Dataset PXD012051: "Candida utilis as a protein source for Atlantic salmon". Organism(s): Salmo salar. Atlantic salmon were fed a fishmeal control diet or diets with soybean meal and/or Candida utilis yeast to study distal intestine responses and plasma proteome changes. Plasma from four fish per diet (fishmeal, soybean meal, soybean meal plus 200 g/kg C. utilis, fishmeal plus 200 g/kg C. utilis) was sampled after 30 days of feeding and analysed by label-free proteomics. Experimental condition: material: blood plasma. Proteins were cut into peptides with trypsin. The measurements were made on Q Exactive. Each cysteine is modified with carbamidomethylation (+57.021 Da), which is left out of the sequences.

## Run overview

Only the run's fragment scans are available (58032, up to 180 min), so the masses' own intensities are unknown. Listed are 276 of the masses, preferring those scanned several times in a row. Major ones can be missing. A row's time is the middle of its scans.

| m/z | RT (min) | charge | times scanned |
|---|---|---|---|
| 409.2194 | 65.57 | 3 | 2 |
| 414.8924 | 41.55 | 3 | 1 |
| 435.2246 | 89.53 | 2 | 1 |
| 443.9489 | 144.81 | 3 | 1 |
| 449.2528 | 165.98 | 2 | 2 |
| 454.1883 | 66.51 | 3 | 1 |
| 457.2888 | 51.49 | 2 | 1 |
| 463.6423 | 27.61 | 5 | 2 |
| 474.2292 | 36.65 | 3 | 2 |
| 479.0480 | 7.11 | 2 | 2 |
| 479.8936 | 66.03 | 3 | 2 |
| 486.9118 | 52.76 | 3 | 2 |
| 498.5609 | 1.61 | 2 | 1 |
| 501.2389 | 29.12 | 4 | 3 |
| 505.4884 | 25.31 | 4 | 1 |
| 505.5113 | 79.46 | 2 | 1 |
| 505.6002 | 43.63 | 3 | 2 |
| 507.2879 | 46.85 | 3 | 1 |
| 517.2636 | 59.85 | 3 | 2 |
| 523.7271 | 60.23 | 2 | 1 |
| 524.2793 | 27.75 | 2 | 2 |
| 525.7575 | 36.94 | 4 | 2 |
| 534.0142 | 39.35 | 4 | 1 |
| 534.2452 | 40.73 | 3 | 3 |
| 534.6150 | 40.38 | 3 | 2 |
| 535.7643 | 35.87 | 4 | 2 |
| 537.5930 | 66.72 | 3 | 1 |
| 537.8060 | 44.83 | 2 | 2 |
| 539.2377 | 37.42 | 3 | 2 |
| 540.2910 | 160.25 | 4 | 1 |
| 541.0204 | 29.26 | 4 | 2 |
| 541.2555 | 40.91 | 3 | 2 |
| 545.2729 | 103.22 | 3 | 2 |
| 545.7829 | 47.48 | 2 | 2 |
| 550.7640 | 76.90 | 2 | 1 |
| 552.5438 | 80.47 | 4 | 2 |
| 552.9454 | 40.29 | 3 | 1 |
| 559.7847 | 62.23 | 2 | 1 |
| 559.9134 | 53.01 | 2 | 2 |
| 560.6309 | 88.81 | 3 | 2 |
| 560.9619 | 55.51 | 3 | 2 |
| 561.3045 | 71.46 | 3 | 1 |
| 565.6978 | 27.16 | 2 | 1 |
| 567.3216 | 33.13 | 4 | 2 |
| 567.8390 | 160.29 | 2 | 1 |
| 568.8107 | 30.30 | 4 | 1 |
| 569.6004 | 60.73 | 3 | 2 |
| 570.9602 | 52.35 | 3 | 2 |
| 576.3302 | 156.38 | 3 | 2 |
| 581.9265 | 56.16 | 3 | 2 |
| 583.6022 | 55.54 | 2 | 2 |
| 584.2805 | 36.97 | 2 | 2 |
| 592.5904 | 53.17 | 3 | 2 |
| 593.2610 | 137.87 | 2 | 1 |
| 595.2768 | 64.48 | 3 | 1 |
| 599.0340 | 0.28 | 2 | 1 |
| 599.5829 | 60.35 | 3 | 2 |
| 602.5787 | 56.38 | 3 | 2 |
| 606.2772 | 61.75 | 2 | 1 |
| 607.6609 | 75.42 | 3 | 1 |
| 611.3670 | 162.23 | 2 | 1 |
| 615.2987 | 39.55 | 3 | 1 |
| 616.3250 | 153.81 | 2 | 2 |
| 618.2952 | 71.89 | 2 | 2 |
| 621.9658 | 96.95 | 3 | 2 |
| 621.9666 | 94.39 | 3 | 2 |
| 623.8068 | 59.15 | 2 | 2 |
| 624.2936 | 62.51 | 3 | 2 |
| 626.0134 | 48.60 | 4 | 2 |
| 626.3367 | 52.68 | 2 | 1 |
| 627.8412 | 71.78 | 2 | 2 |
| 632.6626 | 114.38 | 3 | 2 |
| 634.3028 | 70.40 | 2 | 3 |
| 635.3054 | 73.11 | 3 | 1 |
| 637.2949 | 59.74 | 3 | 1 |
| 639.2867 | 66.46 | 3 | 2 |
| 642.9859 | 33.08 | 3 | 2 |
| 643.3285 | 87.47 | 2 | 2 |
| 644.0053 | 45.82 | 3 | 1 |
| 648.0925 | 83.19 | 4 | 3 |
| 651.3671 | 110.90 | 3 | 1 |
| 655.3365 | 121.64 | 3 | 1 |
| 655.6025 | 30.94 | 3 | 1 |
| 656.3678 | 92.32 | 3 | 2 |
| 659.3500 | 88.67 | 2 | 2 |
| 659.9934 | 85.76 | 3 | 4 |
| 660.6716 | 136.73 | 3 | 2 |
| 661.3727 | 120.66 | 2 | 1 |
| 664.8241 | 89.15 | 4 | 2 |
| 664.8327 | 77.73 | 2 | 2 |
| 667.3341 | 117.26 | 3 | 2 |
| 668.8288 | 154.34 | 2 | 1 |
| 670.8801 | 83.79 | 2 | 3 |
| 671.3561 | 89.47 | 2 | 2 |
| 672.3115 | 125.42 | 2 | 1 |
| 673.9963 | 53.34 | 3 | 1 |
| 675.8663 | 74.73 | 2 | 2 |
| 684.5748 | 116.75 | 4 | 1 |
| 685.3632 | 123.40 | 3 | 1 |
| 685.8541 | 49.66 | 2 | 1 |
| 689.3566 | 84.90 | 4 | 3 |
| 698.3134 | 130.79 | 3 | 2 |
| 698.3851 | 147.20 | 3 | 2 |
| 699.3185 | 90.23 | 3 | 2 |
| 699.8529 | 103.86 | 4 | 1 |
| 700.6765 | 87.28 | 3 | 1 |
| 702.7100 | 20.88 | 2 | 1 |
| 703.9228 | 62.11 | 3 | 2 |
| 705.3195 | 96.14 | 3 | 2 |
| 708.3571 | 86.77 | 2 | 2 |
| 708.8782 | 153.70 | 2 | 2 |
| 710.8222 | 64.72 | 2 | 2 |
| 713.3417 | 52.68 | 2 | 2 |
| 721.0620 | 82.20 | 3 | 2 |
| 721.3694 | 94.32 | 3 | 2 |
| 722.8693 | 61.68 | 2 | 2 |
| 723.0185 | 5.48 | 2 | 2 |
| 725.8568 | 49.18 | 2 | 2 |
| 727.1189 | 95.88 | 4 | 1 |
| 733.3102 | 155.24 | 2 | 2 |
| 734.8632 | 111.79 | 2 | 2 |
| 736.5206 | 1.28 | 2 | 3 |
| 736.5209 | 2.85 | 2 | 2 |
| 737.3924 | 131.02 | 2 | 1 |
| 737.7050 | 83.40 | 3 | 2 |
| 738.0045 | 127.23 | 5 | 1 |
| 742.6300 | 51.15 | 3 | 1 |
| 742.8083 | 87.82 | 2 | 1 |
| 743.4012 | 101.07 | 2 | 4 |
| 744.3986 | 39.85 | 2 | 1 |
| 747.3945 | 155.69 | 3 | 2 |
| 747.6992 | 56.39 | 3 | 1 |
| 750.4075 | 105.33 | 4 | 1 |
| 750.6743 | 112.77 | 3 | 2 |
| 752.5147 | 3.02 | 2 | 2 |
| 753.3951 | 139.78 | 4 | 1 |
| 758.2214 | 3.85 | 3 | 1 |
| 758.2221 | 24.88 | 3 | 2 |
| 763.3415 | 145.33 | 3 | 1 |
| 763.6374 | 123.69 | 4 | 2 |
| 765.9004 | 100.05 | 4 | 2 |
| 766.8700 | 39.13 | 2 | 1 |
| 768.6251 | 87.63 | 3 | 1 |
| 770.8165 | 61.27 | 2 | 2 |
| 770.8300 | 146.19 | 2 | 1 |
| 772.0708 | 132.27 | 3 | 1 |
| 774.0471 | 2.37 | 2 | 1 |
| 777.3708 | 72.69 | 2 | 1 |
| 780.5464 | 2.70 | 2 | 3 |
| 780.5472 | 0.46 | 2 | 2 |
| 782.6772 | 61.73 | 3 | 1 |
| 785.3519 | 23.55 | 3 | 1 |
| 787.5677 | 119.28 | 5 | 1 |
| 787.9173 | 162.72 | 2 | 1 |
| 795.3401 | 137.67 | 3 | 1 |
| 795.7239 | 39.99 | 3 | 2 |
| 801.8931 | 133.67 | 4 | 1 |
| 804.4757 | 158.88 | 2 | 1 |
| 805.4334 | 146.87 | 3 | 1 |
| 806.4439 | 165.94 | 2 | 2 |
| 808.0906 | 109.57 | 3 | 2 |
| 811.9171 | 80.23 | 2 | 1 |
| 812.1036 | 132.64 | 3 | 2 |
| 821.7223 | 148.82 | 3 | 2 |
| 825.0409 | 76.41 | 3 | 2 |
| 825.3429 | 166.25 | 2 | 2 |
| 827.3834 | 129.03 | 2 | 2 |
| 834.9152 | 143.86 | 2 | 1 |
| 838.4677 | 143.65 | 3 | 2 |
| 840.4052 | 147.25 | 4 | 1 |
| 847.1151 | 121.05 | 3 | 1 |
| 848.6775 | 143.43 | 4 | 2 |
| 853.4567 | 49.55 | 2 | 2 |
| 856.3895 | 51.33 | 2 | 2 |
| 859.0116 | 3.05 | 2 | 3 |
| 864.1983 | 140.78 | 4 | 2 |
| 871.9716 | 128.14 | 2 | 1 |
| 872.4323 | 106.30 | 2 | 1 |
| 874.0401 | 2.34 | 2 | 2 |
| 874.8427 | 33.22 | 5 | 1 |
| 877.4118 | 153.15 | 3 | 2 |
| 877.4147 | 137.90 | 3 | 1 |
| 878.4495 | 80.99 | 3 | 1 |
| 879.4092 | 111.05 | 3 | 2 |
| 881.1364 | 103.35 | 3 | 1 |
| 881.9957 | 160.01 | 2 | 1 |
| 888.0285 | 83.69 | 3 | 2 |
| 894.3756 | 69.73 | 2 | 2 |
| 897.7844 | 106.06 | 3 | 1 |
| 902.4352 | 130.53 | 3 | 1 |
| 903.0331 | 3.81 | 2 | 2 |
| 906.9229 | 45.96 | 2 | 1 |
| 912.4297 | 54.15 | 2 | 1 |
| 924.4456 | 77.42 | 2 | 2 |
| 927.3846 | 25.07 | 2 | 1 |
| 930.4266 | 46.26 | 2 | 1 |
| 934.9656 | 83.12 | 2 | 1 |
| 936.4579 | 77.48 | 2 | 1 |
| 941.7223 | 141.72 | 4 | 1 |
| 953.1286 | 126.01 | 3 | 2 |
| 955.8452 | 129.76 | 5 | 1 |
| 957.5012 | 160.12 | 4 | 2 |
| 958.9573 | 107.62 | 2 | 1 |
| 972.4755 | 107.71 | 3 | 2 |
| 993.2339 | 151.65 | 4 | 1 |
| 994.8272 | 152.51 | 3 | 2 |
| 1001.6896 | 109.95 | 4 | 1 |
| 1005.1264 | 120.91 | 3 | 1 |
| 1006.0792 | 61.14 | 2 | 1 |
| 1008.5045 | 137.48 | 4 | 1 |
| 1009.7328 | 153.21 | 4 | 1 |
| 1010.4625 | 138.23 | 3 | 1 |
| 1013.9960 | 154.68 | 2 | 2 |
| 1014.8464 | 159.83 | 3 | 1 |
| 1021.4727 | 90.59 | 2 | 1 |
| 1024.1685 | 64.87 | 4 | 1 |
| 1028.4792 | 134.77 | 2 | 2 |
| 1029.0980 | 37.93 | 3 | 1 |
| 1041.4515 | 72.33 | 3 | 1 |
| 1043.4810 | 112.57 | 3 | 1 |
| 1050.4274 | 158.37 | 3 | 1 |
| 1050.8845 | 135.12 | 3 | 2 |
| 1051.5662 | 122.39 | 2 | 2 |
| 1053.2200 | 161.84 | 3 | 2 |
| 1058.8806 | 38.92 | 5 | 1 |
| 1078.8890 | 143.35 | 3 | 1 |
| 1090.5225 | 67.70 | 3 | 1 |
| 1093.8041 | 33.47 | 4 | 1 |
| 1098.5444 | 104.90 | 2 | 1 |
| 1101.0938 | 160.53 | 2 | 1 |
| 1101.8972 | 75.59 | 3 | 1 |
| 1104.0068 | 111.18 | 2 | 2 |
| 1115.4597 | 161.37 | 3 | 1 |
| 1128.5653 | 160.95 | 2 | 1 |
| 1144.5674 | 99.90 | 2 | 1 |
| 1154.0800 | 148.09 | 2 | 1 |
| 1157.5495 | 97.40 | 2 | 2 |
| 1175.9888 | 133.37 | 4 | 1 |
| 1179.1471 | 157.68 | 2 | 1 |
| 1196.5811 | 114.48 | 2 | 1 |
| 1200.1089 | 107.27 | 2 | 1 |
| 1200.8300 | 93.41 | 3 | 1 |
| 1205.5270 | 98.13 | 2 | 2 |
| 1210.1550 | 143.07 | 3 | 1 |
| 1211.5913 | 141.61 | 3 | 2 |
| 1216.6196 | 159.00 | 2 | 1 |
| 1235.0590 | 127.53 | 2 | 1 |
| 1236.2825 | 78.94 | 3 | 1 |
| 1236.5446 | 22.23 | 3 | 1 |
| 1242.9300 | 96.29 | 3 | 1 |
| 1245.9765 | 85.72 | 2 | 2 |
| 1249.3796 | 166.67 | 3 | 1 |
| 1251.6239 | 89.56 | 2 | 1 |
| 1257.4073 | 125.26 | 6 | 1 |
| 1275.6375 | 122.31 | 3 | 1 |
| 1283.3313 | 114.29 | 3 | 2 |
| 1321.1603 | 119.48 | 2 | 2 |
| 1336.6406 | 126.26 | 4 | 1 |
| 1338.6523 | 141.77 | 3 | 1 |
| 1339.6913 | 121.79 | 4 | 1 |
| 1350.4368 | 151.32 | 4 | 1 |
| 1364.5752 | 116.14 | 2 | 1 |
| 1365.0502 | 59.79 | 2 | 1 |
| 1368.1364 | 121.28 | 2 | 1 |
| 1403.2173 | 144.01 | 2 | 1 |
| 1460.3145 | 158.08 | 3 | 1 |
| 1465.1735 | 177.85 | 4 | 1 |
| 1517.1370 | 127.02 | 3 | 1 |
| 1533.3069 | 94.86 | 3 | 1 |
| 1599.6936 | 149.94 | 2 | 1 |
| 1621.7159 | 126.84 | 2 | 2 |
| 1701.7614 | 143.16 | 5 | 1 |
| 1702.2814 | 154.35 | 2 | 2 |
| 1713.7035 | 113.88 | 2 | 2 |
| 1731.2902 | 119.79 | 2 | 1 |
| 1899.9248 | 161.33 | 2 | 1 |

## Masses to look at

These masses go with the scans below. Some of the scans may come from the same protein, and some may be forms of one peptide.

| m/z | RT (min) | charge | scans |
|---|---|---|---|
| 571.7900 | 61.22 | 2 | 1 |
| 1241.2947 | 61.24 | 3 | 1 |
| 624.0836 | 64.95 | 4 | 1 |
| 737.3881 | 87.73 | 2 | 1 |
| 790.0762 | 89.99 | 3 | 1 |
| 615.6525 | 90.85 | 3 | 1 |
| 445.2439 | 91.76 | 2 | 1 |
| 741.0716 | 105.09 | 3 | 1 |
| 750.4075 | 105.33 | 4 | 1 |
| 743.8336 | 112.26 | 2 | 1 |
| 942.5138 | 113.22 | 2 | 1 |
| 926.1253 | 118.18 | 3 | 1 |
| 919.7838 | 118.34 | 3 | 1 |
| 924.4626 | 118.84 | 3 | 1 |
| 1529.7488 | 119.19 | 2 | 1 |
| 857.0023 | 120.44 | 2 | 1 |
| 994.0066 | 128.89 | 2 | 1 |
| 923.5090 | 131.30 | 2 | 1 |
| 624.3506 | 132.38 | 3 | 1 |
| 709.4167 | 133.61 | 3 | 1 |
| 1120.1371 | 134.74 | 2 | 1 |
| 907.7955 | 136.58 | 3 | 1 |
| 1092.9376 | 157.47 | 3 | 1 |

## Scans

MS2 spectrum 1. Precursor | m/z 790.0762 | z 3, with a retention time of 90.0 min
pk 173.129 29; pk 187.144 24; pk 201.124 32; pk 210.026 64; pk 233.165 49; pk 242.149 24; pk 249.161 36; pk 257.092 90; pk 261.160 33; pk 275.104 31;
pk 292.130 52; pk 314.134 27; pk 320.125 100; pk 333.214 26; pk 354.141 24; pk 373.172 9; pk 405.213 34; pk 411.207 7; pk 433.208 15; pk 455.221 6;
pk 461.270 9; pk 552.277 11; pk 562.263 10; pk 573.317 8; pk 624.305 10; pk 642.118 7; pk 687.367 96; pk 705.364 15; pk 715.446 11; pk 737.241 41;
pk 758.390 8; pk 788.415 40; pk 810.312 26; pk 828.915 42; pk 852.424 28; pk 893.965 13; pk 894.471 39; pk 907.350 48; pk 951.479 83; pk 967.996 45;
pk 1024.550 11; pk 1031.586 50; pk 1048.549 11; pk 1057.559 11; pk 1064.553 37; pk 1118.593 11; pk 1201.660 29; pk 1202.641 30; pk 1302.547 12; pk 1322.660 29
Match: N(deam)GFLFIQTDKHIYTPEQSVK isolated at M+2
Assignment confidence: highly likely
Alternatives: none
Protein: Complement C5 isoform X1 (c5, A0A1S3PRG9)
Ion assignments: 292.130 [a3], 320.125 [b3], 333.214 [y3], 405.213 [a4], 433.208 [b4], 461.270 [y4], 562.263 [b5-H2O], 687.367 [y6], 788.415 [y7], 828.915 [y14-NH3(2+)], 893.965 [y15(2+)], 894.471 [y15(2+)+i], 951.479 [y8], 1064.553 [y9]

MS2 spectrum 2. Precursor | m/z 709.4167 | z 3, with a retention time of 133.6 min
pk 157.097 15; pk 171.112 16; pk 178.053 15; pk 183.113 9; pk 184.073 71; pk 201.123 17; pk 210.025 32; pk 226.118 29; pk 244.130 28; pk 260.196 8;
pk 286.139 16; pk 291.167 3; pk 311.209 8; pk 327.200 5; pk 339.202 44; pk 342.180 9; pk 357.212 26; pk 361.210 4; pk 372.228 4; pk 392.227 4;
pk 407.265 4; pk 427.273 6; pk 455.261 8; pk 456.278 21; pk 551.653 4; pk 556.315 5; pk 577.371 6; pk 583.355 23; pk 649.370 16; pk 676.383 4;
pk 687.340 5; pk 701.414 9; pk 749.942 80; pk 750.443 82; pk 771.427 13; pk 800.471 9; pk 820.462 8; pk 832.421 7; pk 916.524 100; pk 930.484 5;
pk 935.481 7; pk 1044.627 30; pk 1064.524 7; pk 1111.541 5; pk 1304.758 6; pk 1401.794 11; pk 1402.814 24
Match: (carb)-LSLVATPPFIKPGLPYTIR
Assignment confidence: highly likely
Alternatives: none
Protein: Complement C5 isoform X1 (c5, A0A1S3PRG9)
Ion assignments: 157.097 [b1], 171.112 [internal-VA], 183.113 [internal-SL-H2O], 201.123 [internal-SL], 226.118 [b2-H2O], 244.130 [b2], 339.202 [b3-H2O], 342.180 [internal-PPF], 357.212 [b3], 372.228 [y3-NH3], 456.278 [b4], 649.370 [y5], 701.414 [y12(2+)], 749.942 [y13(2+)], 750.443 [y13(2+)+i], 800.471 [y14(2+)], 916.524 [y8], 1044.627 [y9], 1304.758 [y11]

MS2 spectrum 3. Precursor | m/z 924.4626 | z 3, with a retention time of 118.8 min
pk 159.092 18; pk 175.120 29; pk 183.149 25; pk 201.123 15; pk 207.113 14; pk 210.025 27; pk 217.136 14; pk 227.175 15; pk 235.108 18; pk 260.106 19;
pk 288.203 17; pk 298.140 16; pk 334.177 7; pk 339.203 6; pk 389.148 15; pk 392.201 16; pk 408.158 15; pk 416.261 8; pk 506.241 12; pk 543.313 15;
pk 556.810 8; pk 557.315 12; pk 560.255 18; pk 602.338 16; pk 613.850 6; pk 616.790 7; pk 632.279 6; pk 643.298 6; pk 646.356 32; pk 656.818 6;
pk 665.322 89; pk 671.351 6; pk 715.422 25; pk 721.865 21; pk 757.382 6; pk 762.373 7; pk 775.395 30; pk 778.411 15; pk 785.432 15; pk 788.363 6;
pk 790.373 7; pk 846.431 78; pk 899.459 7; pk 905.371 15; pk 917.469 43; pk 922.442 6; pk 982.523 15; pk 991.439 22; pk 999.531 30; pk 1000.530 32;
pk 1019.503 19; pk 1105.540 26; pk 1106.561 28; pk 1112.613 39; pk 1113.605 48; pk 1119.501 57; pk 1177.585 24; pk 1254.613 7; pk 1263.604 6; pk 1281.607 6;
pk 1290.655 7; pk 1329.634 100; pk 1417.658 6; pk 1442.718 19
Match: ELAMRIAQSEAELIPEESQNDAGLR isolated at M+1
Assignment confidence: more likely than not
Alternatives: none
Protein: Unconventional myosin-VI (myo6a, A0A1S3S7T6), if the peptide is right
Ion assignments: 175.120 [y1], 288.203 [y2], 416.261 [y4], 656.818 [b12-NH3(2+)], 665.322 [b12(2+)], 721.865 [b13(2+)], 778.411 [b14(2+)], 785.432 [b7], 982.523 [b9-H2O], 1000.530 [b9], 1329.634 [b12], 1442.718 [b13]

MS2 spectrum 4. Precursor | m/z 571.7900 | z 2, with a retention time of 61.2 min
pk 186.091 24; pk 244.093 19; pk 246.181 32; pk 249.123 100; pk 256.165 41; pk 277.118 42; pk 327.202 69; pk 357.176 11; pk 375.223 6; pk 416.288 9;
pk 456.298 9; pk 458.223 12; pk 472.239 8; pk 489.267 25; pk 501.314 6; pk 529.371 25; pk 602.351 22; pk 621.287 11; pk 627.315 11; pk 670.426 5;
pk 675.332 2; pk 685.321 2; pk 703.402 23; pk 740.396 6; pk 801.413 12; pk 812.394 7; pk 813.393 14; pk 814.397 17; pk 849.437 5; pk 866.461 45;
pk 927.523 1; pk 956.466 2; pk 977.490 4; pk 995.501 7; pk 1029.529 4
Match: FEYTINEVK
Assignment confidence: almost certain
Alternatives: none
Protein: Phospholipid transfer protein-like (LOC106583677, A0A1S3P7R9)
Ion assignments: 244.093 [internal-NE], 246.181 [y2], 249.123 [a2], 277.118 [b2], 357.176 [internal-INE], 375.223 [y3], 458.223 [internal-TINE], 472.239 [y4-NH3], 489.267 [y4], 602.351 [y5], 703.402 [y6], 849.437 [y7-NH3], 866.461 [y7], 977.490 [y8-H2O], 995.501 [y8]

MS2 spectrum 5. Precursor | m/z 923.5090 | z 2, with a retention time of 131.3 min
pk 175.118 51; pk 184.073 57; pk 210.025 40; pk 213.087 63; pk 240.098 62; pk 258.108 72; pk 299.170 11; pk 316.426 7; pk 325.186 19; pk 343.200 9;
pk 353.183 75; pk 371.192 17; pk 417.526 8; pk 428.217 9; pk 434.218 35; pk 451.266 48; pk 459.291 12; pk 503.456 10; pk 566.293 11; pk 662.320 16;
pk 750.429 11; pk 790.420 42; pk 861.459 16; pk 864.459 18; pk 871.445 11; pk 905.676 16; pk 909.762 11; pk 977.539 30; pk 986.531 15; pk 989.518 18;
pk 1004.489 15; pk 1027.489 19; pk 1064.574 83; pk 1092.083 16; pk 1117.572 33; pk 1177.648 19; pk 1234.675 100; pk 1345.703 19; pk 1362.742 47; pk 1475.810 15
Match: EQLLQGLSLNALDYLR
Assignment confidence: almost certain
Alternatives: none
Protein: Serpin peptidase inhibitor, clade A (Alpha-1 antiproteinase, antitrypsin), member 10a (serpina10a, A0A1S3MC75)
Ion assignments: 175.118 [y1], 240.098 [b2-H2O], 258.108 [b2], 299.170 [internal-LQG], 343.200 [a3], 353.183 [b3-H2O], 371.192 [b3], 451.266 [y3], 566.293 [y4], 864.459 [y7], 977.539 [y8], 1064.574 [y9], 1177.648 [y10], 1234.675 [y11], 1345.703 [y12-NH3], 1362.742 [y12], 1475.810 [y13]

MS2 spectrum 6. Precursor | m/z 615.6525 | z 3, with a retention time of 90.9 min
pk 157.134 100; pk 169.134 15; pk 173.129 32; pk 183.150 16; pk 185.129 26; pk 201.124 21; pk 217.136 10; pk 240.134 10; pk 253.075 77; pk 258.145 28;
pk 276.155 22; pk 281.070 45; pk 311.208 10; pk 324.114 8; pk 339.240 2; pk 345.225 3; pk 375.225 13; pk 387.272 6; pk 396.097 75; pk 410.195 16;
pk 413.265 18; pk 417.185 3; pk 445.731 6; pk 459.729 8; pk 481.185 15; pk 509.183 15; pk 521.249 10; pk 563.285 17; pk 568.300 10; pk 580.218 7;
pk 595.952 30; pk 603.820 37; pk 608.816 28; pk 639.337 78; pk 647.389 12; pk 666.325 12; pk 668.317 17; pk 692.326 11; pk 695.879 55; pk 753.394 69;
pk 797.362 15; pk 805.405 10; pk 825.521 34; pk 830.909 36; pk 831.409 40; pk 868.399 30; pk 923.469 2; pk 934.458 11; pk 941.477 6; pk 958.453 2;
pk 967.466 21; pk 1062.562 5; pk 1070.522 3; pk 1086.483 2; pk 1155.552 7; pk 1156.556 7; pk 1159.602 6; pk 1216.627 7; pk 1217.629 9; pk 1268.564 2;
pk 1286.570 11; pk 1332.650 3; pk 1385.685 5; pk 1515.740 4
Match: ALSLEDGPKELEGMVEK
Assignment confidence: highly likely
Alternatives: none
Protein: Complement C5 isoform X1 (c5, A0A1S3PRG9)
Ion assignments: 157.134 [a2], 185.129 [b2], 258.145 [y2-H2O], 276.155 [y2], 375.225 [y3], 563.285 [y5], 568.300 [b11-H2O(2+)], 608.816 [y11(2+)], 666.325 [y12(2+)], 668.317 [b7-H2O], 692.326 [y6], 805.405 [y7], 830.909 [y15(2+)], 831.409 [y15(2+)+i], 934.458 [y8], 1062.562 [y9], 1159.602 [y10], 1216.627 [y11], 1217.629 [y11+i]

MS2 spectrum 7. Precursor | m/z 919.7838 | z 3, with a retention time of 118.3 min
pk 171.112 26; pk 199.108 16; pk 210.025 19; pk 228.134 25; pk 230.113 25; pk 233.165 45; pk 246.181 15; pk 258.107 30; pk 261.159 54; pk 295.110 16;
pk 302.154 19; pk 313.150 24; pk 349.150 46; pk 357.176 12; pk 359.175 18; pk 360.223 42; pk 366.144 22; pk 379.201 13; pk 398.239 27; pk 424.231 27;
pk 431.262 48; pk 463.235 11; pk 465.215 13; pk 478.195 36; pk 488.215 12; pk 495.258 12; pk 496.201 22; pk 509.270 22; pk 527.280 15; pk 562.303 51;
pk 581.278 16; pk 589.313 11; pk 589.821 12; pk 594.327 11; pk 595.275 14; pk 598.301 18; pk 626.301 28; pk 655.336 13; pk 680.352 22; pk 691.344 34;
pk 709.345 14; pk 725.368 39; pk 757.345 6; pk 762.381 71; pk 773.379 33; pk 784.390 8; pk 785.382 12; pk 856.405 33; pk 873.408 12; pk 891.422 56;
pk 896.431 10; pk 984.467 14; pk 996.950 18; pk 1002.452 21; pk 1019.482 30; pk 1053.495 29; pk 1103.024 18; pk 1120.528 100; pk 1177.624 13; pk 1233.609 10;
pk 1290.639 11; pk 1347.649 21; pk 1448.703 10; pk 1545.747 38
Match: FLYMAVMVQEPTGGITQEAEMANVK
Assignment confidence: almost certain
Alternatives: none
Protein: Complement C5 isoform X1 (c5, A0A1S3PRG9)
Ion assignments: 171.112 [internal-AV], 199.108 [internal-PT], 228.134 [internal-VQ], 230.113 [internal-TQ], 233.165 [a2], 246.181 [y2], 258.107 [internal-QE], 261.159 [b2], 295.110 [internal-YM], 302.154 [internal-MAV], 313.150 [internal-PTGG], 357.176 [internal-VQE], 359.175 [internal-MVQ], 360.223 [y3], 431.262 [y4], 465.215 [internal-YMAV], 488.215 [internal-MVQE], 527.280 [internal-PTGGIT], 562.303 [y5], 598.301 [a5], 626.301 [b5], 691.344 [y6], 725.368 [b6], 762.381 [y7], 773.379 [y15(2+)], 856.405 [b7], 873.408 [y8-H2O], 891.422 [y8], 1002.452 [y9-NH3], 1019.482 [y9], 1120.528 [y10], 1233.609 [y11], 1290.639 [y12], 1347.649 [y13], 1448.703 [y14], 1545.747 [y15]

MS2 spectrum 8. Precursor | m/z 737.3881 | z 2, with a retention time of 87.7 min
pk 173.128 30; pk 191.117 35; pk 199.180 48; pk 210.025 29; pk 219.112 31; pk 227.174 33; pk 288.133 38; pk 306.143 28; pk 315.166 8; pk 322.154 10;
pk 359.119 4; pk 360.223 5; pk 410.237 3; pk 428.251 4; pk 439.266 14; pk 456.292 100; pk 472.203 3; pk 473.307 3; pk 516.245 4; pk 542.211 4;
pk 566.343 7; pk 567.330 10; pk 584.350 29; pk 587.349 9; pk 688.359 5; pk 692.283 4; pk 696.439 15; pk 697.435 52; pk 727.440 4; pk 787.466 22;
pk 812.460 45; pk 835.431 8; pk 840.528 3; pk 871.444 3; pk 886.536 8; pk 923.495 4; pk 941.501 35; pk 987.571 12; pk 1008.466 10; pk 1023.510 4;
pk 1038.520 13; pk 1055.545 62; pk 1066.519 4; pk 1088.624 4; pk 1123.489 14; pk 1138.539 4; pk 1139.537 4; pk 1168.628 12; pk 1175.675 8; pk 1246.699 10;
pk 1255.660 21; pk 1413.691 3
Match: AFSLNEDLQPALR
Assignment confidence: almost certain
Alternatives: none
Protein: Complement C5 isoform X1 (c5, A0A1S3PRG9)
Ion assignments: 191.117 [a2], 219.112 [b2], 288.133 [b3-H2O], 306.143 [b3], 315.166 [internal-SLN], 359.119 [internal-NED], 410.237 [internal-LQPA], 439.266 [y4-NH3], 456.292 [y4], 472.203 [internal-LNED], 516.245 [b5-NH3], 584.350 [y5], 697.435 [y6], 812.460 [y7], 923.495 [y8-H2O], 941.501 [y8], 1038.520 [y9-NH3], 1055.545 [y9], 1168.628 [y10], 1255.660 [y11]

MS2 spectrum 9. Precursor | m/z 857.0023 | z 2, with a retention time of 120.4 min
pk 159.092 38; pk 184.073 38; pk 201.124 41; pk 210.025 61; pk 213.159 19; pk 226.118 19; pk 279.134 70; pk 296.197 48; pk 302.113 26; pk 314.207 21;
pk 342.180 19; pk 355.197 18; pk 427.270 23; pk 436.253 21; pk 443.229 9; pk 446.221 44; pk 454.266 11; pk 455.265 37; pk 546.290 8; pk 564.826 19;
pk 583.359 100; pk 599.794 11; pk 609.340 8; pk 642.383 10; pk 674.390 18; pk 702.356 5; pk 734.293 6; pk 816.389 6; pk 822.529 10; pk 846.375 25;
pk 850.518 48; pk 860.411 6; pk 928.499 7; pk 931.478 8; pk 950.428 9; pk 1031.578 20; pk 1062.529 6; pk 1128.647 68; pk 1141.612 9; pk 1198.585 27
Match: LSLVATPPFIKPGLPY
Assignment confidence: highly likely
Alternatives: none
Protein: Complement C5 isoform X1 (c5, A0A1S3PRG9)
Ion assignments: 201.124 [b2], 279.134 [y2], 296.197 [b3-H2O], 314.207 [b3], 342.180 [internal-PPF], 443.229 [internal-TPPF], 455.265 [internal-PPFI], 546.290 [y5], 564.826 [y10(2+)], 583.359 [internal-PPFIK], 674.390 [y6], 1031.578 [y9], 1128.647 [y10]

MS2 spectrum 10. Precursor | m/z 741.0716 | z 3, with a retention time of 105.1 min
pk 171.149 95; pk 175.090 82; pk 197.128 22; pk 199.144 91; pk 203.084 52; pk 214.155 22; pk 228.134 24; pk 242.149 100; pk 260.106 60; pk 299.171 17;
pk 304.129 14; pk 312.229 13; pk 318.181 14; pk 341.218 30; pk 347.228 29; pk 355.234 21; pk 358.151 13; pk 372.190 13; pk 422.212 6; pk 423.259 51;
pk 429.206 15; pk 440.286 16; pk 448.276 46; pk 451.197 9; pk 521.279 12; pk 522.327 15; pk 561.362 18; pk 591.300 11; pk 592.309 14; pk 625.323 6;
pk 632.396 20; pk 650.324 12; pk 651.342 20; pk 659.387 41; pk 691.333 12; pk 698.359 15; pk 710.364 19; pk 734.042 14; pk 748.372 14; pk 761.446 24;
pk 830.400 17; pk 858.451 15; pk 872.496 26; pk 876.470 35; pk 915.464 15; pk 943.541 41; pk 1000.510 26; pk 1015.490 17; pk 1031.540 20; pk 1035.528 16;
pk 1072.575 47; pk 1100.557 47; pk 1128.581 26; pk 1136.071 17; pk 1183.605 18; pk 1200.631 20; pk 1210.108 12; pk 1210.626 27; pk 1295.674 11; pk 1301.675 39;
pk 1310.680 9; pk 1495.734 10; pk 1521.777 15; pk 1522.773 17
Match: VVIQLFGYTQEANVHVYLK
Assignment confidence: almost certain
Alternatives: none
Protein: Complement C5 isoform X1 (c5, A0A1S3PRG9)
Ion assignments: 171.149 [a2], 199.144 [b2], 312.229 [b3], 318.181 [internal-LFG], 341.218 [internal-VIQ], 355.234 [internal-IQL], 422.212 [internal-ANVH], 423.259 [y3], 440.286 [b4], 522.327 [y4], 592.309 [y10-NH3(2+)], 651.342 [y11(2+)], 659.387 [y5], 872.496 [y7], 943.541 [y8], 1072.575 [y9], 1183.605 [y10-NH3], 1200.631 [y10], 1301.675 [y11], 1521.777 [y13], 1522.773 [y13+i]

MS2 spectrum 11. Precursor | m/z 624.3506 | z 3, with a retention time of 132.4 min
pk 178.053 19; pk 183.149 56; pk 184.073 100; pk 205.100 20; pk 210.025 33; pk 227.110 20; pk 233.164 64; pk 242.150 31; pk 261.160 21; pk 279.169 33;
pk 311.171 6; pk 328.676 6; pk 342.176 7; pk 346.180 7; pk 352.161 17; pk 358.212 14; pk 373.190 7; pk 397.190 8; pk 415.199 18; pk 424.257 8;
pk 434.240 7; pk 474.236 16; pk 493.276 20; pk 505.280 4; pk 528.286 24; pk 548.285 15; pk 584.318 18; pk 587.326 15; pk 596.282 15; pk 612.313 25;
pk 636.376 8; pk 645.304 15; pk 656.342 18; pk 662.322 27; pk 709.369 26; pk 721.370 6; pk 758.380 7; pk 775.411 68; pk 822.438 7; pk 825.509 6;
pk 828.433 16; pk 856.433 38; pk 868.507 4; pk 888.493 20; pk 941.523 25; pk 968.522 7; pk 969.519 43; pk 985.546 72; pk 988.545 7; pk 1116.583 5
Match: TMLQISIVPIINNWTK
Assignment confidence: almost certain
Alternatives: none
Protein: Phospholipid transfer protein-like (LOC106583677, A0A1S3P7R9)
Ion assignments: 205.100 [a2], 342.176 [internal-INN], 346.180 [b3], 373.190 [internal-MLQ], 434.240 [y3], 474.236 [b4], 493.276 [y8(2+)], 548.285 [y4], 587.326 [b5], 645.304 [y5-NH3], 656.342 [b6-H2O], 662.322 [y5], 758.380 [y6-NH3], 775.411 [y6], 888.493 [y7], 968.522 [y8-NH3], 985.546 [y8]

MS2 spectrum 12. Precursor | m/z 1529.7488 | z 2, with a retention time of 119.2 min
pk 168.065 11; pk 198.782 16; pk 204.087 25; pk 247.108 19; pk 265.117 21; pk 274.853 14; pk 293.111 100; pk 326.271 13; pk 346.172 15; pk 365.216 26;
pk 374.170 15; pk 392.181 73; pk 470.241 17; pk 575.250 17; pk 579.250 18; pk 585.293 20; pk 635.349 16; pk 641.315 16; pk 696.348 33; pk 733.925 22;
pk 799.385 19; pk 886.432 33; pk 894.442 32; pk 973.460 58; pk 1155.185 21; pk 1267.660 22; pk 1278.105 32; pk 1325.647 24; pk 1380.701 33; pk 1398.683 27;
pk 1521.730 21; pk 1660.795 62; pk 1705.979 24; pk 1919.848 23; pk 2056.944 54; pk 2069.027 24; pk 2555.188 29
Match: EYVLPSLSIHMQPEANYISSGTFEAFK
Assignment confidence: highly likely
Alternatives: none
Protein: Complement C5 isoform X1 (c5, A0A1S3PRG9)
Ion assignments: 265.117 [a2], 293.111 [b2], 365.216 [y3], 374.170 [b3-H2O], 392.181 [b3], 635.349 [internal-PSLSIH], 799.385 [y7], 886.432 [y8], 973.460 [y9], 1325.647 [y24-NH3(2+)], 1380.701 [b12-H2O], 1398.683 [b12], 1660.795 [y15], 1919.848 [y17], 2056.944 [y18], 2069.027 [b18-NH3]

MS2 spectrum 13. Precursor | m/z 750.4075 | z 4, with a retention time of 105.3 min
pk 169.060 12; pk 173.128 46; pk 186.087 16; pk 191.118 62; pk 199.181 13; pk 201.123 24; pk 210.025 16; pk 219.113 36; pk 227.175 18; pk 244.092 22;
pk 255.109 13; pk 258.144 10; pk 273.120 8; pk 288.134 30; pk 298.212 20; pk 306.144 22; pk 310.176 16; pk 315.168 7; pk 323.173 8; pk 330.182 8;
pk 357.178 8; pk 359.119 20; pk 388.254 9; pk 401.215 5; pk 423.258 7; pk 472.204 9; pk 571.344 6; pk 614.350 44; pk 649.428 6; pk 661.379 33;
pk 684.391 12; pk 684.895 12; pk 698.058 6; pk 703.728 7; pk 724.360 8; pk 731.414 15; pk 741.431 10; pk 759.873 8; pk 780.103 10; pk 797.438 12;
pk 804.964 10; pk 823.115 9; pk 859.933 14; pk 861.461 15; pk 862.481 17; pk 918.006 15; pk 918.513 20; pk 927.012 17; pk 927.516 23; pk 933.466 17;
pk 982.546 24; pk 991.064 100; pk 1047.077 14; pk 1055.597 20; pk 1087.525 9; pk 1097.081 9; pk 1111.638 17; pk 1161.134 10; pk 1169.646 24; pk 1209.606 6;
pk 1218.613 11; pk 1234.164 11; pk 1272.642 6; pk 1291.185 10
Match: AFSLNEDLQPALRPVTLTFRDPELQK
Assignment confidence: highly likely
Alternatives: none
Protein: Complement C5 isoform X1 (c5, A0A1S3PRG9)
Ion assignments: 191.118 [a2], 219.113 [b2], 258.144 [y2-NH3], 288.134 [b3-H2O], 306.144 [b3], 315.168 [internal-SLN], 357.178 [internal-LNE], 359.119 [internal-NED], 388.254 [y3], 401.215 [b4-H2O], 472.204 [internal-LNED], 614.350 [y5], 703.728 [y18(3+)], 741.431 [y19(3+)], 982.546 [y17-NH3(2+)], 991.064 [y17(2+)], 1111.638 [y19(2+)]

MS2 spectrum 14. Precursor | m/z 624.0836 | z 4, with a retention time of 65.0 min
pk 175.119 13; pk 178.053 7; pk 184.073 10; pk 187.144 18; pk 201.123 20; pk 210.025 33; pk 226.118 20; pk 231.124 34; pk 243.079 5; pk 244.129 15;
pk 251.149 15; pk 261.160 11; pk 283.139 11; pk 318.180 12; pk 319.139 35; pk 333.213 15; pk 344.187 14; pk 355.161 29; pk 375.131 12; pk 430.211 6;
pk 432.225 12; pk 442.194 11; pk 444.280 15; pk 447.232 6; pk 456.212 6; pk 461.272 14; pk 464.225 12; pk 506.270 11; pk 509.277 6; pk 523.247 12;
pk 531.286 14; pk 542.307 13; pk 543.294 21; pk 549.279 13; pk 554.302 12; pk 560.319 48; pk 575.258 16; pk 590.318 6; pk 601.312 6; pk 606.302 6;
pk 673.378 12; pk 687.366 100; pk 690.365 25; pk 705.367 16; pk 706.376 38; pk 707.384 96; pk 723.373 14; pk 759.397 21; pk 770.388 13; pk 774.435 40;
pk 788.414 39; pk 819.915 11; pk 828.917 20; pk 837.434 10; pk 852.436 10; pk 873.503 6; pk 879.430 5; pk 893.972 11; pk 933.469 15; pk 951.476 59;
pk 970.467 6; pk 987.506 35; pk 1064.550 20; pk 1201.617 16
Match: KNGFLFIQTDKHIYTPEQSVK
Assignment confidence: almost certain
Alternatives: none
Protein: Complement C5 isoform X1 (c5, A0A1S3PRG9)
Ion assignments: 226.118 [b2-NH3], 244.129 [internal-DK], 251.149 [internal-HI], 261.160 [internal-FL], 283.139 [b3-NH3], 318.180 [internal-GFL], 319.139 [internal-NGF], 333.213 [y3], 344.187 [y6(2+)], 355.161 [internal-PEQ], 430.211 [b4-NH3], 432.225 [internal-NGFL], 442.194 [internal-PEQS], 447.232 [b4], 461.272 [y4], 542.307 [b5-H2O], 543.294 [b5-NH3], 560.319 [b5], 590.318 [y5], 601.312 [y10(2+)], 687.366 [y6], 690.365 [b6-NH3], 706.376 [b12-H2O(2+)], 707.384 [b6], 788.414 [y7], 828.917 [y14-NH3(2+)], 837.434 [y14(2+)], 893.972 [y15(2+)], 933.469 [y8-H2O], 951.476 [y8], 1064.550 [y9], 1201.617 [y10]

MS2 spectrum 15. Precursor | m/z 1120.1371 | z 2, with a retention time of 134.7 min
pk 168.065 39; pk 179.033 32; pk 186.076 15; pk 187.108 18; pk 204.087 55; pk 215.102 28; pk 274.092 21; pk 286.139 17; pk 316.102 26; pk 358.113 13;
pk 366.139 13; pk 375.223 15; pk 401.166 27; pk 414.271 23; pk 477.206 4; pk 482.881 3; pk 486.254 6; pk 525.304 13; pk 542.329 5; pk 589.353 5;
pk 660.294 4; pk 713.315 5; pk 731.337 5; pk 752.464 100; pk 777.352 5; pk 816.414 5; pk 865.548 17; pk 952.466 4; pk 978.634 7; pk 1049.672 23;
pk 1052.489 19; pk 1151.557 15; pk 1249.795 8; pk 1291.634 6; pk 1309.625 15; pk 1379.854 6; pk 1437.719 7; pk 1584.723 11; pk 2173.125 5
Match: IFSNQSALESLALIPLQGPLK
Assignment confidence: highly likely
Alternatives: none
Protein: Phospholipid transfer protein-like (LOC106583677, A0A1S3P7R9)
Ion assignments: 414.271 [y4], 477.206 [internal-FSNQ], 525.304 [y5-NH3], 542.329 [y5], 660.294 [b6-NH3], 731.337 [b7-NH3], 752.464 [y7], 865.548 [y8], 978.634 [y9], 1049.672 [y10], 1249.795 [y12]

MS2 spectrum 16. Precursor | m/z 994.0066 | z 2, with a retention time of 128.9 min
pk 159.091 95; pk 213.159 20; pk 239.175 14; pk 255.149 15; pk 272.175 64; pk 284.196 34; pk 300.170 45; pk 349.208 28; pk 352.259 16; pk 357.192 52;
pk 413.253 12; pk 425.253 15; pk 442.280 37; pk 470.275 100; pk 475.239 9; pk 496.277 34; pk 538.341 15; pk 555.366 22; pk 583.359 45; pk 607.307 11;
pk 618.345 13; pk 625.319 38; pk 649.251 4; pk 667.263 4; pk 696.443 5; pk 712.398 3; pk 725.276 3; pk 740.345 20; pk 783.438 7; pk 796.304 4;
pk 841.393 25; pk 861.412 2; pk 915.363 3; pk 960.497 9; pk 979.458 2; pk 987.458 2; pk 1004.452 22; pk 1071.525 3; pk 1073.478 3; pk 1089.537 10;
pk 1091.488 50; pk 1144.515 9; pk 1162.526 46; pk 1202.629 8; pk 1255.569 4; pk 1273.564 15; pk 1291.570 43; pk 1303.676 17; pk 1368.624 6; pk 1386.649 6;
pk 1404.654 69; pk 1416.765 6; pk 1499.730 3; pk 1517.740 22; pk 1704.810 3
Match: LGIWIIEASYTDEFTTK
Assignment confidence: almost certain
Alternatives: none
Protein: Complement C5 isoform X1 (c5, A0A1S3PRG9)
Ion assignments: 159.091 [imm(W)], 272.175 [internal-IW-CO], 284.196 [b3], 300.170 [internal-IW], 349.208 [y3], 357.192 [internal-GIW], 413.253 [internal-IWI], 442.280 [a4], 470.275 [b4], 496.277 [y4], 555.366 [a5], 583.359 [b5], 607.307 [y5-H2O], 625.319 [y5], 696.443 [b6], 740.345 [y6], 841.393 [y7], 1004.452 [y8], 1073.478 [y9-H2O], 1091.488 [y9], 1144.515 [y10-H2O], 1162.526 [y10], 1273.564 [y11-H2O], 1291.570 [y11], 1386.649 [y12-H2O], 1404.654 [y12], 1499.730 [y13-H2O], 1517.740 [y13]

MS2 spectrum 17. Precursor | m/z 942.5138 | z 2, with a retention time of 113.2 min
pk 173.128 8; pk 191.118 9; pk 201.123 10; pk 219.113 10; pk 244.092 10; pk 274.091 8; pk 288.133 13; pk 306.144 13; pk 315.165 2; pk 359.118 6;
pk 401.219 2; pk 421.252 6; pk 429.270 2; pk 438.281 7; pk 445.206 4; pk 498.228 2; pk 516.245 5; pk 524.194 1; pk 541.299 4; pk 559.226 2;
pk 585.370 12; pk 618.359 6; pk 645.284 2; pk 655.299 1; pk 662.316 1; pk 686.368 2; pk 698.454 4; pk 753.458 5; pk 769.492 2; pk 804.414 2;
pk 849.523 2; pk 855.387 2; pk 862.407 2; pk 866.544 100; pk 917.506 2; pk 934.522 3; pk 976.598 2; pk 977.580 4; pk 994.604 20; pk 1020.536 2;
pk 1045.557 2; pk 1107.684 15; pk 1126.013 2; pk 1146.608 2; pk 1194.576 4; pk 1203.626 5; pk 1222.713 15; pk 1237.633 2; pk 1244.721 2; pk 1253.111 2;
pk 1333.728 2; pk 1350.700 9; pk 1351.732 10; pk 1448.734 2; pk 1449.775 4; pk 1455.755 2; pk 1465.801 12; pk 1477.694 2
Against scan 8, the neutral mass is about 410.25 Da heavier. Recurring here: that scan's b2 and b3. Moved by the same mass: that scan's y4 to 866.544 (y8 here), y5 to 994.604 (y9 here), y6 to 1107.684 (y10 here), y7 to 1222.713 (y11 here), y9 to 1465.801 (y13 here).
Match: AFSLNEDLQPALRPVTL
Assignment confidence: almost certain
Alternatives: none
Protein: Complement C5 isoform X1 (c5, A0A1S3PRG9)
Ion assignments: 173.128 [internal-SL-CO], 191.118 [a2], 201.123 [internal-SL], 219.113 [b2], 244.092 [internal-NE], 288.133 [b3-H2O], 306.144 [b3], 315.165 [internal-SLN], 359.118 [internal-NED], 401.219 [b4-H2O], 429.270 [y4], 438.281 [internal-PALR], 516.245 [b5-NH3], 585.370 [y5], 645.284 [b6-NH3], 662.316 [b6], 698.454 [y6], 769.492 [y7], 849.523 [y8-NH3], 866.544 [y8], 976.598 [y9-H2O], 977.580 [y9-NH3], 994.604 [y9], 1107.684 [y10], 1222.713 [y11], 1455.755 [b13], 1465.801 [y13]

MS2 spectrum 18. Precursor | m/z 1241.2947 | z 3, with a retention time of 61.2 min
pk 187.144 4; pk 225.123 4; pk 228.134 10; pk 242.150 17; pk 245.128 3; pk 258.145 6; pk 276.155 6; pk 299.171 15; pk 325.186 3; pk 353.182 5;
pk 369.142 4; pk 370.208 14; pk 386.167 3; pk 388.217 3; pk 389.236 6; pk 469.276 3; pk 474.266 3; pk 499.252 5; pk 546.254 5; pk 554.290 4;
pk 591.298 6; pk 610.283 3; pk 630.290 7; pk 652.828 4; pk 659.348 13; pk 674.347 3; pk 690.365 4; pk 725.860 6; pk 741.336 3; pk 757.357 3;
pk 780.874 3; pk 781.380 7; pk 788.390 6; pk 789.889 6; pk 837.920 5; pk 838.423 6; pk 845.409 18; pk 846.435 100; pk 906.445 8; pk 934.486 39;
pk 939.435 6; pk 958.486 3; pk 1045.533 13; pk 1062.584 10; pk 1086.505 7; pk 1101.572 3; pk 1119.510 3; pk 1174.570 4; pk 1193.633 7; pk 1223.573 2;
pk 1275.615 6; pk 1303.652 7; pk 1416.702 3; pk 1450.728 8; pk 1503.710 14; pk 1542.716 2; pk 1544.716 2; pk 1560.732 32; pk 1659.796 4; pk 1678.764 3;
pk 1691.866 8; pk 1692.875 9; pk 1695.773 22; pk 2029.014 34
Match: no reliable match

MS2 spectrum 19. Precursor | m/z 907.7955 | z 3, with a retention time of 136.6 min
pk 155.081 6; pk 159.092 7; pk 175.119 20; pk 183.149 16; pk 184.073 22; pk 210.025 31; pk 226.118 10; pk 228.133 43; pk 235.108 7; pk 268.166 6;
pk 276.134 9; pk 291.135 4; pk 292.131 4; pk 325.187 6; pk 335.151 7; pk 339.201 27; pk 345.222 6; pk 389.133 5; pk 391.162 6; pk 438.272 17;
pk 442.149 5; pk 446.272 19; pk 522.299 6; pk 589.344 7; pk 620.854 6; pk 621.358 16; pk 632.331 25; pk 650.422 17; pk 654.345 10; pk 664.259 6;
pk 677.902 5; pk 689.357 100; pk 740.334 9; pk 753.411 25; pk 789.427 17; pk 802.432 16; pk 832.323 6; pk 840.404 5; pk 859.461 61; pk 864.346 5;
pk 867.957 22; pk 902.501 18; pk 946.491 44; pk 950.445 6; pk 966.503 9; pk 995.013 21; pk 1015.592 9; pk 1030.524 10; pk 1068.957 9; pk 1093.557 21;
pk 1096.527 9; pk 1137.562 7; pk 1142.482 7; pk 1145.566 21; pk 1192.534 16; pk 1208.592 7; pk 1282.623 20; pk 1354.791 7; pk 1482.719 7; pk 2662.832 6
Match: VLPGLGISEVFQDSADFSGIGGETGLR
Assignment confidence: highly likely
Alternatives: none
Protein: Serpin peptidase inhibitor, clade A (Alpha-1 antiproteinase, antitrypsin), member 10a (serpina10a, A0A1S3MC75)
Ion assignments: 175.119 [y1], 228.133 [internal-GLG], 268.166 [internal-LPG], 292.131 [internal-FSG], 325.187 [internal-PGLG], 345.222 [y3], 389.133 [internal-DSAD], 391.162 [internal-FQD], 438.272 [internal-PGLGI], 446.272 [y4], 632.331 [y6], 650.422 [b7], 689.357 [y7], 802.432 [y8], 859.461 [y9], 946.491 [y10], 1093.557 [y11], 1208.592 [y12]

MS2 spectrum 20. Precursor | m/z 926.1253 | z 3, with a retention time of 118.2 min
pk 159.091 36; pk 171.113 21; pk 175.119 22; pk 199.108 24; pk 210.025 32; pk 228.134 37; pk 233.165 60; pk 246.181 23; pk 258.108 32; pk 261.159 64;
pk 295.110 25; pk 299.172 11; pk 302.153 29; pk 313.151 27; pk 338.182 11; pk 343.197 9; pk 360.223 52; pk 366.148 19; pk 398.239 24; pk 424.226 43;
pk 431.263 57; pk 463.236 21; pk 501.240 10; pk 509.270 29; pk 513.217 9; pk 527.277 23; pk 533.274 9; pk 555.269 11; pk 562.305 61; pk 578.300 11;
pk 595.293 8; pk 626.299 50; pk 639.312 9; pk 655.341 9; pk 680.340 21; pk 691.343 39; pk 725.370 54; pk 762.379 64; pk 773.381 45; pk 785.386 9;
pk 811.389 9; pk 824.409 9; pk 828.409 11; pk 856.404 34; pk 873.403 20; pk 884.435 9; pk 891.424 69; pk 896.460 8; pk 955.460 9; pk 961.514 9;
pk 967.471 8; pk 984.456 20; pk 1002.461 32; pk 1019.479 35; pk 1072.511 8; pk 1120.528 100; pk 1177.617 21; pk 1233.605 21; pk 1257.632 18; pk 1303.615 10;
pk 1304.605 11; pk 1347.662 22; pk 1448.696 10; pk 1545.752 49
Match: FLYMAVM(ox)VQEPTGGITQEAEMANVK isolated at M+3
Assignment confidence: highly likely
Alternatives: none
Protein: Complement C5 isoform X1 (c5, A0A1S3PRG9)
Ion assignments: 171.113 [internal-AV], 199.108 [internal-PT], 228.134 [internal-VQ], 233.165 [a2], 246.181 [y2], 258.108 [internal-QE], 261.159 [b2], 295.110 [internal-YM], 302.153 [internal-MAV], 313.151 [internal-PTGG], 343.197 [y3-NH3], 360.223 [y3], 366.148 [internal-YMA], 424.226 [b3], 431.263 [y4], 501.240 [y9-H2O(2+)], 555.269 [b4], 562.305 [y5], 626.299 [b5], 691.343 [y6], 725.370 [b6], 762.379 [y7], 773.381 [y15(2+)], 873.403 [y8-H2O], 891.424 [y8], 1002.461 [y9-NH3], 1019.479 [y9], 1120.528 [y10], 1233.605 [y11], 1347.662 [y13], 1448.696 [y14], 1545.752 [y15]

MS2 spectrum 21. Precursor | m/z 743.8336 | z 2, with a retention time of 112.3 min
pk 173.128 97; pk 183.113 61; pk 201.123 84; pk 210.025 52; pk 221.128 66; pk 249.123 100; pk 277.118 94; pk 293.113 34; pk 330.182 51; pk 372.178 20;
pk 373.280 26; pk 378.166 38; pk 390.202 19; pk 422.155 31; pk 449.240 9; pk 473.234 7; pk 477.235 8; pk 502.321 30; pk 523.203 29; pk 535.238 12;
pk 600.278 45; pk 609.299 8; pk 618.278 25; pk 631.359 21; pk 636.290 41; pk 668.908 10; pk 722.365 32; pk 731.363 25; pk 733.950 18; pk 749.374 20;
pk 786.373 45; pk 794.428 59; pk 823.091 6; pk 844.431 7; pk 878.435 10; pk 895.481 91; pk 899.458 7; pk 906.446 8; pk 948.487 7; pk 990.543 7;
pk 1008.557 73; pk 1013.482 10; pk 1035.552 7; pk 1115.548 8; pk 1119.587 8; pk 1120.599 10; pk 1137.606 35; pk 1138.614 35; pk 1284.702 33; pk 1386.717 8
Match: QEESNLPPDSENK
Assignment confidence: more likely than not
Alternatives: none
Protein: Transcription factor CP2 isoform X1 (LOC106572516, A0A1S3MGB0), if the peptide is right
Ion assignments: 390.202 [y3], 477.235 [y4], 786.373 [y7], 899.458 [y8]

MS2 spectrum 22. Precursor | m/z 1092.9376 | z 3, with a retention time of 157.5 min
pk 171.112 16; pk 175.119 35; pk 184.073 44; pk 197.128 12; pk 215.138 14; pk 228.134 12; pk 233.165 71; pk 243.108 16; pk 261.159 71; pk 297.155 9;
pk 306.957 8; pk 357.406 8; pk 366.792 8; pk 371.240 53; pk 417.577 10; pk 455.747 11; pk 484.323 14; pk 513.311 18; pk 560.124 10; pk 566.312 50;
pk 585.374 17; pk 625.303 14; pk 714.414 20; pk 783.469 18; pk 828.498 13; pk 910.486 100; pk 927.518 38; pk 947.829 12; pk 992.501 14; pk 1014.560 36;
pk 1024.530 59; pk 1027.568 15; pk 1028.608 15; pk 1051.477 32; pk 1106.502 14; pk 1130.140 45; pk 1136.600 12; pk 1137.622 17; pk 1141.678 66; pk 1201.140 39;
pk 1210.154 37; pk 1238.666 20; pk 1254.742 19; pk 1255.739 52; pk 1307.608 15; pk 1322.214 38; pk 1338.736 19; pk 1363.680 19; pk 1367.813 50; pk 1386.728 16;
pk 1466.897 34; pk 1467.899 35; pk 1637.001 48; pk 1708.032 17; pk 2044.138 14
Match: FLLNQQICPAMN(deam)HAGLVLINSLLETIPVR isolated at M+1
Assignment confidence: more likely than not
Alternatives: FLLNQQICPAMNHAGLVLINSLLETIPVR isolated at M+2 (less likely)
A deamidated peptide is hard to tell from a heavier isotope of the unmodified one.
Protein: Phospholipid transfer protein-like (LOC106583677, A0A1S3P7R9)
Ion assignments under the best match: 171.112 [internal-GL], 175.119 [y1], 197.128 [internal-PV], 215.138 [internal-TI], 228.134 [internal-LN], 233.165 [a2], 243.108 [internal-NQ], 261.159 [b2], 371.240 [y3], 484.323 [y4], 585.374 [y5], 714.414 [y6], 1130.140 [y21(2+)], 1201.140 [y22-H2O(2+)], 1210.154 [y22(2+)], 1254.742 [y11], 1255.739 [y11+i], 1322.214 [y24-NH3(2+)], 1367.813 [y12], 1466.897 [y13], 1467.899 [y13+i], 1637.001 [y15], 1708.032 [y16]

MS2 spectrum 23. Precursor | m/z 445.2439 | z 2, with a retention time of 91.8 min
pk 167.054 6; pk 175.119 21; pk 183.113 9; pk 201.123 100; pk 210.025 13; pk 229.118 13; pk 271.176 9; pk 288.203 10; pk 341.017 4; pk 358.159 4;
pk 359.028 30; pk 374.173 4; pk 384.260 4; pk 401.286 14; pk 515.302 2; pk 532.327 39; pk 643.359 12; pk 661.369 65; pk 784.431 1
Match: DLEMLLR
Assignment confidence: almost certain
Alternatives: none
Protein: Phospholipid transfer protein-like (LOC106583677, A0A1S3P7R9)
Ion assignments: 175.119 [y1], 201.123 [a2], 229.118 [b2], 271.176 [y2-NH3], 288.203 [y2], 358.159 [b3], 374.173 [internal-LEM], 384.260 [y3-NH3], 401.286 [y3], 515.302 [y4-NH3], 532.327 [y4], 643.359 [y5-H2O], 661.369 [y5]

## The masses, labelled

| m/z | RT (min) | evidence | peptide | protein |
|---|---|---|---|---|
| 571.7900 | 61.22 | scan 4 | FEYTINEVK | Phospholipid transfer protein-like (A0A1S3P7R9) |
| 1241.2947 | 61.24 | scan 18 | no label | - |
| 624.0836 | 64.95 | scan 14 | KNGFLFIQTDKHIYTPEQSVK | Complement C5 isoform X1 (A0A1S3PRG9) |
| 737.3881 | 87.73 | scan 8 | AFSLNEDLQPALR | Complement C5 isoform X1 (A0A1S3PRG9) |
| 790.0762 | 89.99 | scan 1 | N(deam)GFLFIQTDKHIYTPEQSVK isolated at M+2 | Complement C5 isoform X1 (A0A1S3PRG9) |
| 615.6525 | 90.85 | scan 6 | ALSLEDGPKELEGMVEK | Complement C5 isoform X1 (A0A1S3PRG9) |
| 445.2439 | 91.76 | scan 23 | DLEMLLR | Phospholipid transfer protein-like (A0A1S3P7R9) |
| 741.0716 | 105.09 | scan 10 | VVIQLFGYTQEANVHVYLK | Complement C5 isoform X1 (A0A1S3PRG9) |
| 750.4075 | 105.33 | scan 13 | AFSLNEDLQPALRPVTLTFRDPELQK | Complement C5 isoform X1 (A0A1S3PRG9) |
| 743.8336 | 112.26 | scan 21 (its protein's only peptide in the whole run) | QEESNLPPDSENK (uncertain) | Transcription factor CP2 isoform X1 (A0A1S3MGB0), if the peptide is right (rests on one peptide) |
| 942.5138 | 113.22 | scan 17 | AFSLNEDLQPALRPVTL | Complement C5 isoform X1 (A0A1S3PRG9) |
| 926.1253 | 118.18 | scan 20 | FLYMAVM(ox)VQEPTGGITQEAEMANVK isolated at M+3 | Complement C5 isoform X1 (A0A1S3PRG9) |
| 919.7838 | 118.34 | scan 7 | FLYMAVMVQEPTGGITQEAEMANVK | Complement C5 isoform X1 (A0A1S3PRG9) |
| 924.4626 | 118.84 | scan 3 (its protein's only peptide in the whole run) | ELAMRIAQSEAELIPEESQNDAGLR isolated at M+1 (uncertain) | myo6a, if the peptide is right (rests on one peptide) |
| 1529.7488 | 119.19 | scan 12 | EYVLPSLSIHMQPEANYISSGTFEAFK | Complement C5 isoform X1 (A0A1S3PRG9) |
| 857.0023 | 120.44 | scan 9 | LSLVATPPFIKPGLPY | Complement C5 isoform X1 (A0A1S3PRG9) |
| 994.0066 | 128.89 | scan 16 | LGIWIIEASYTDEFTTK | Complement C5 isoform X1 (A0A1S3PRG9) |
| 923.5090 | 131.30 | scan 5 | EQLLQGLSLNALDYLR | serpina10a |
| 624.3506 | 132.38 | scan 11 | TMLQISIVPIINNWTK | Phospholipid transfer protein-like (A0A1S3P7R9) |
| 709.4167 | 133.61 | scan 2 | (carb)-LSLVATPPFIKPGLPYTIR | Complement C5 isoform X1 (A0A1S3PRG9) |
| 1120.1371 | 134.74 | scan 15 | IFSNQSALESLALIPLQGPLK | Phospholipid transfer protein-like (A0A1S3P7R9) |
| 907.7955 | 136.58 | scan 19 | VLPGLGISEVFQDSADFSGIGGETGLR | serpina10a |
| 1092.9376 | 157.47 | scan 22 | FLLNQQICPAMN(deam)HAGLVLINSLLETIPVR isolated at M+1 (uncertain) | Phospholipid transfer protein-like (A0A1S3P7R9) |

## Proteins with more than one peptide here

- Scans 1, 2, 6, 7, 8, 9, 10, 12, 13, 14, 16, 17 and 20: 12 peptides of Complement C5 isoform X1 (c5, A0A1S3PRG9). These scans cover residues 39-57, 121-141, 144-169, 196-212, 221-247, 303-344 and 352-370 of its 1692 residues.
- Scans 4, 11, 15, 22 and 23: 5 peptides of Phospholipid transfer protein-like (LOC106583677, A0A1S3P7R9). These scans cover residues 63-71, 180-208, 300-306 and 397-433 of its 486 residues.
- Scans 5 and 19: 2 peptides of Serpin peptidase inhibitor, clade A (Alpha-1 antiproteinase, antitrypsin), member 10a (serpina10a, A0A1S3MC75). These scans cover residues 79-94 and 302-328 of its 392 residues.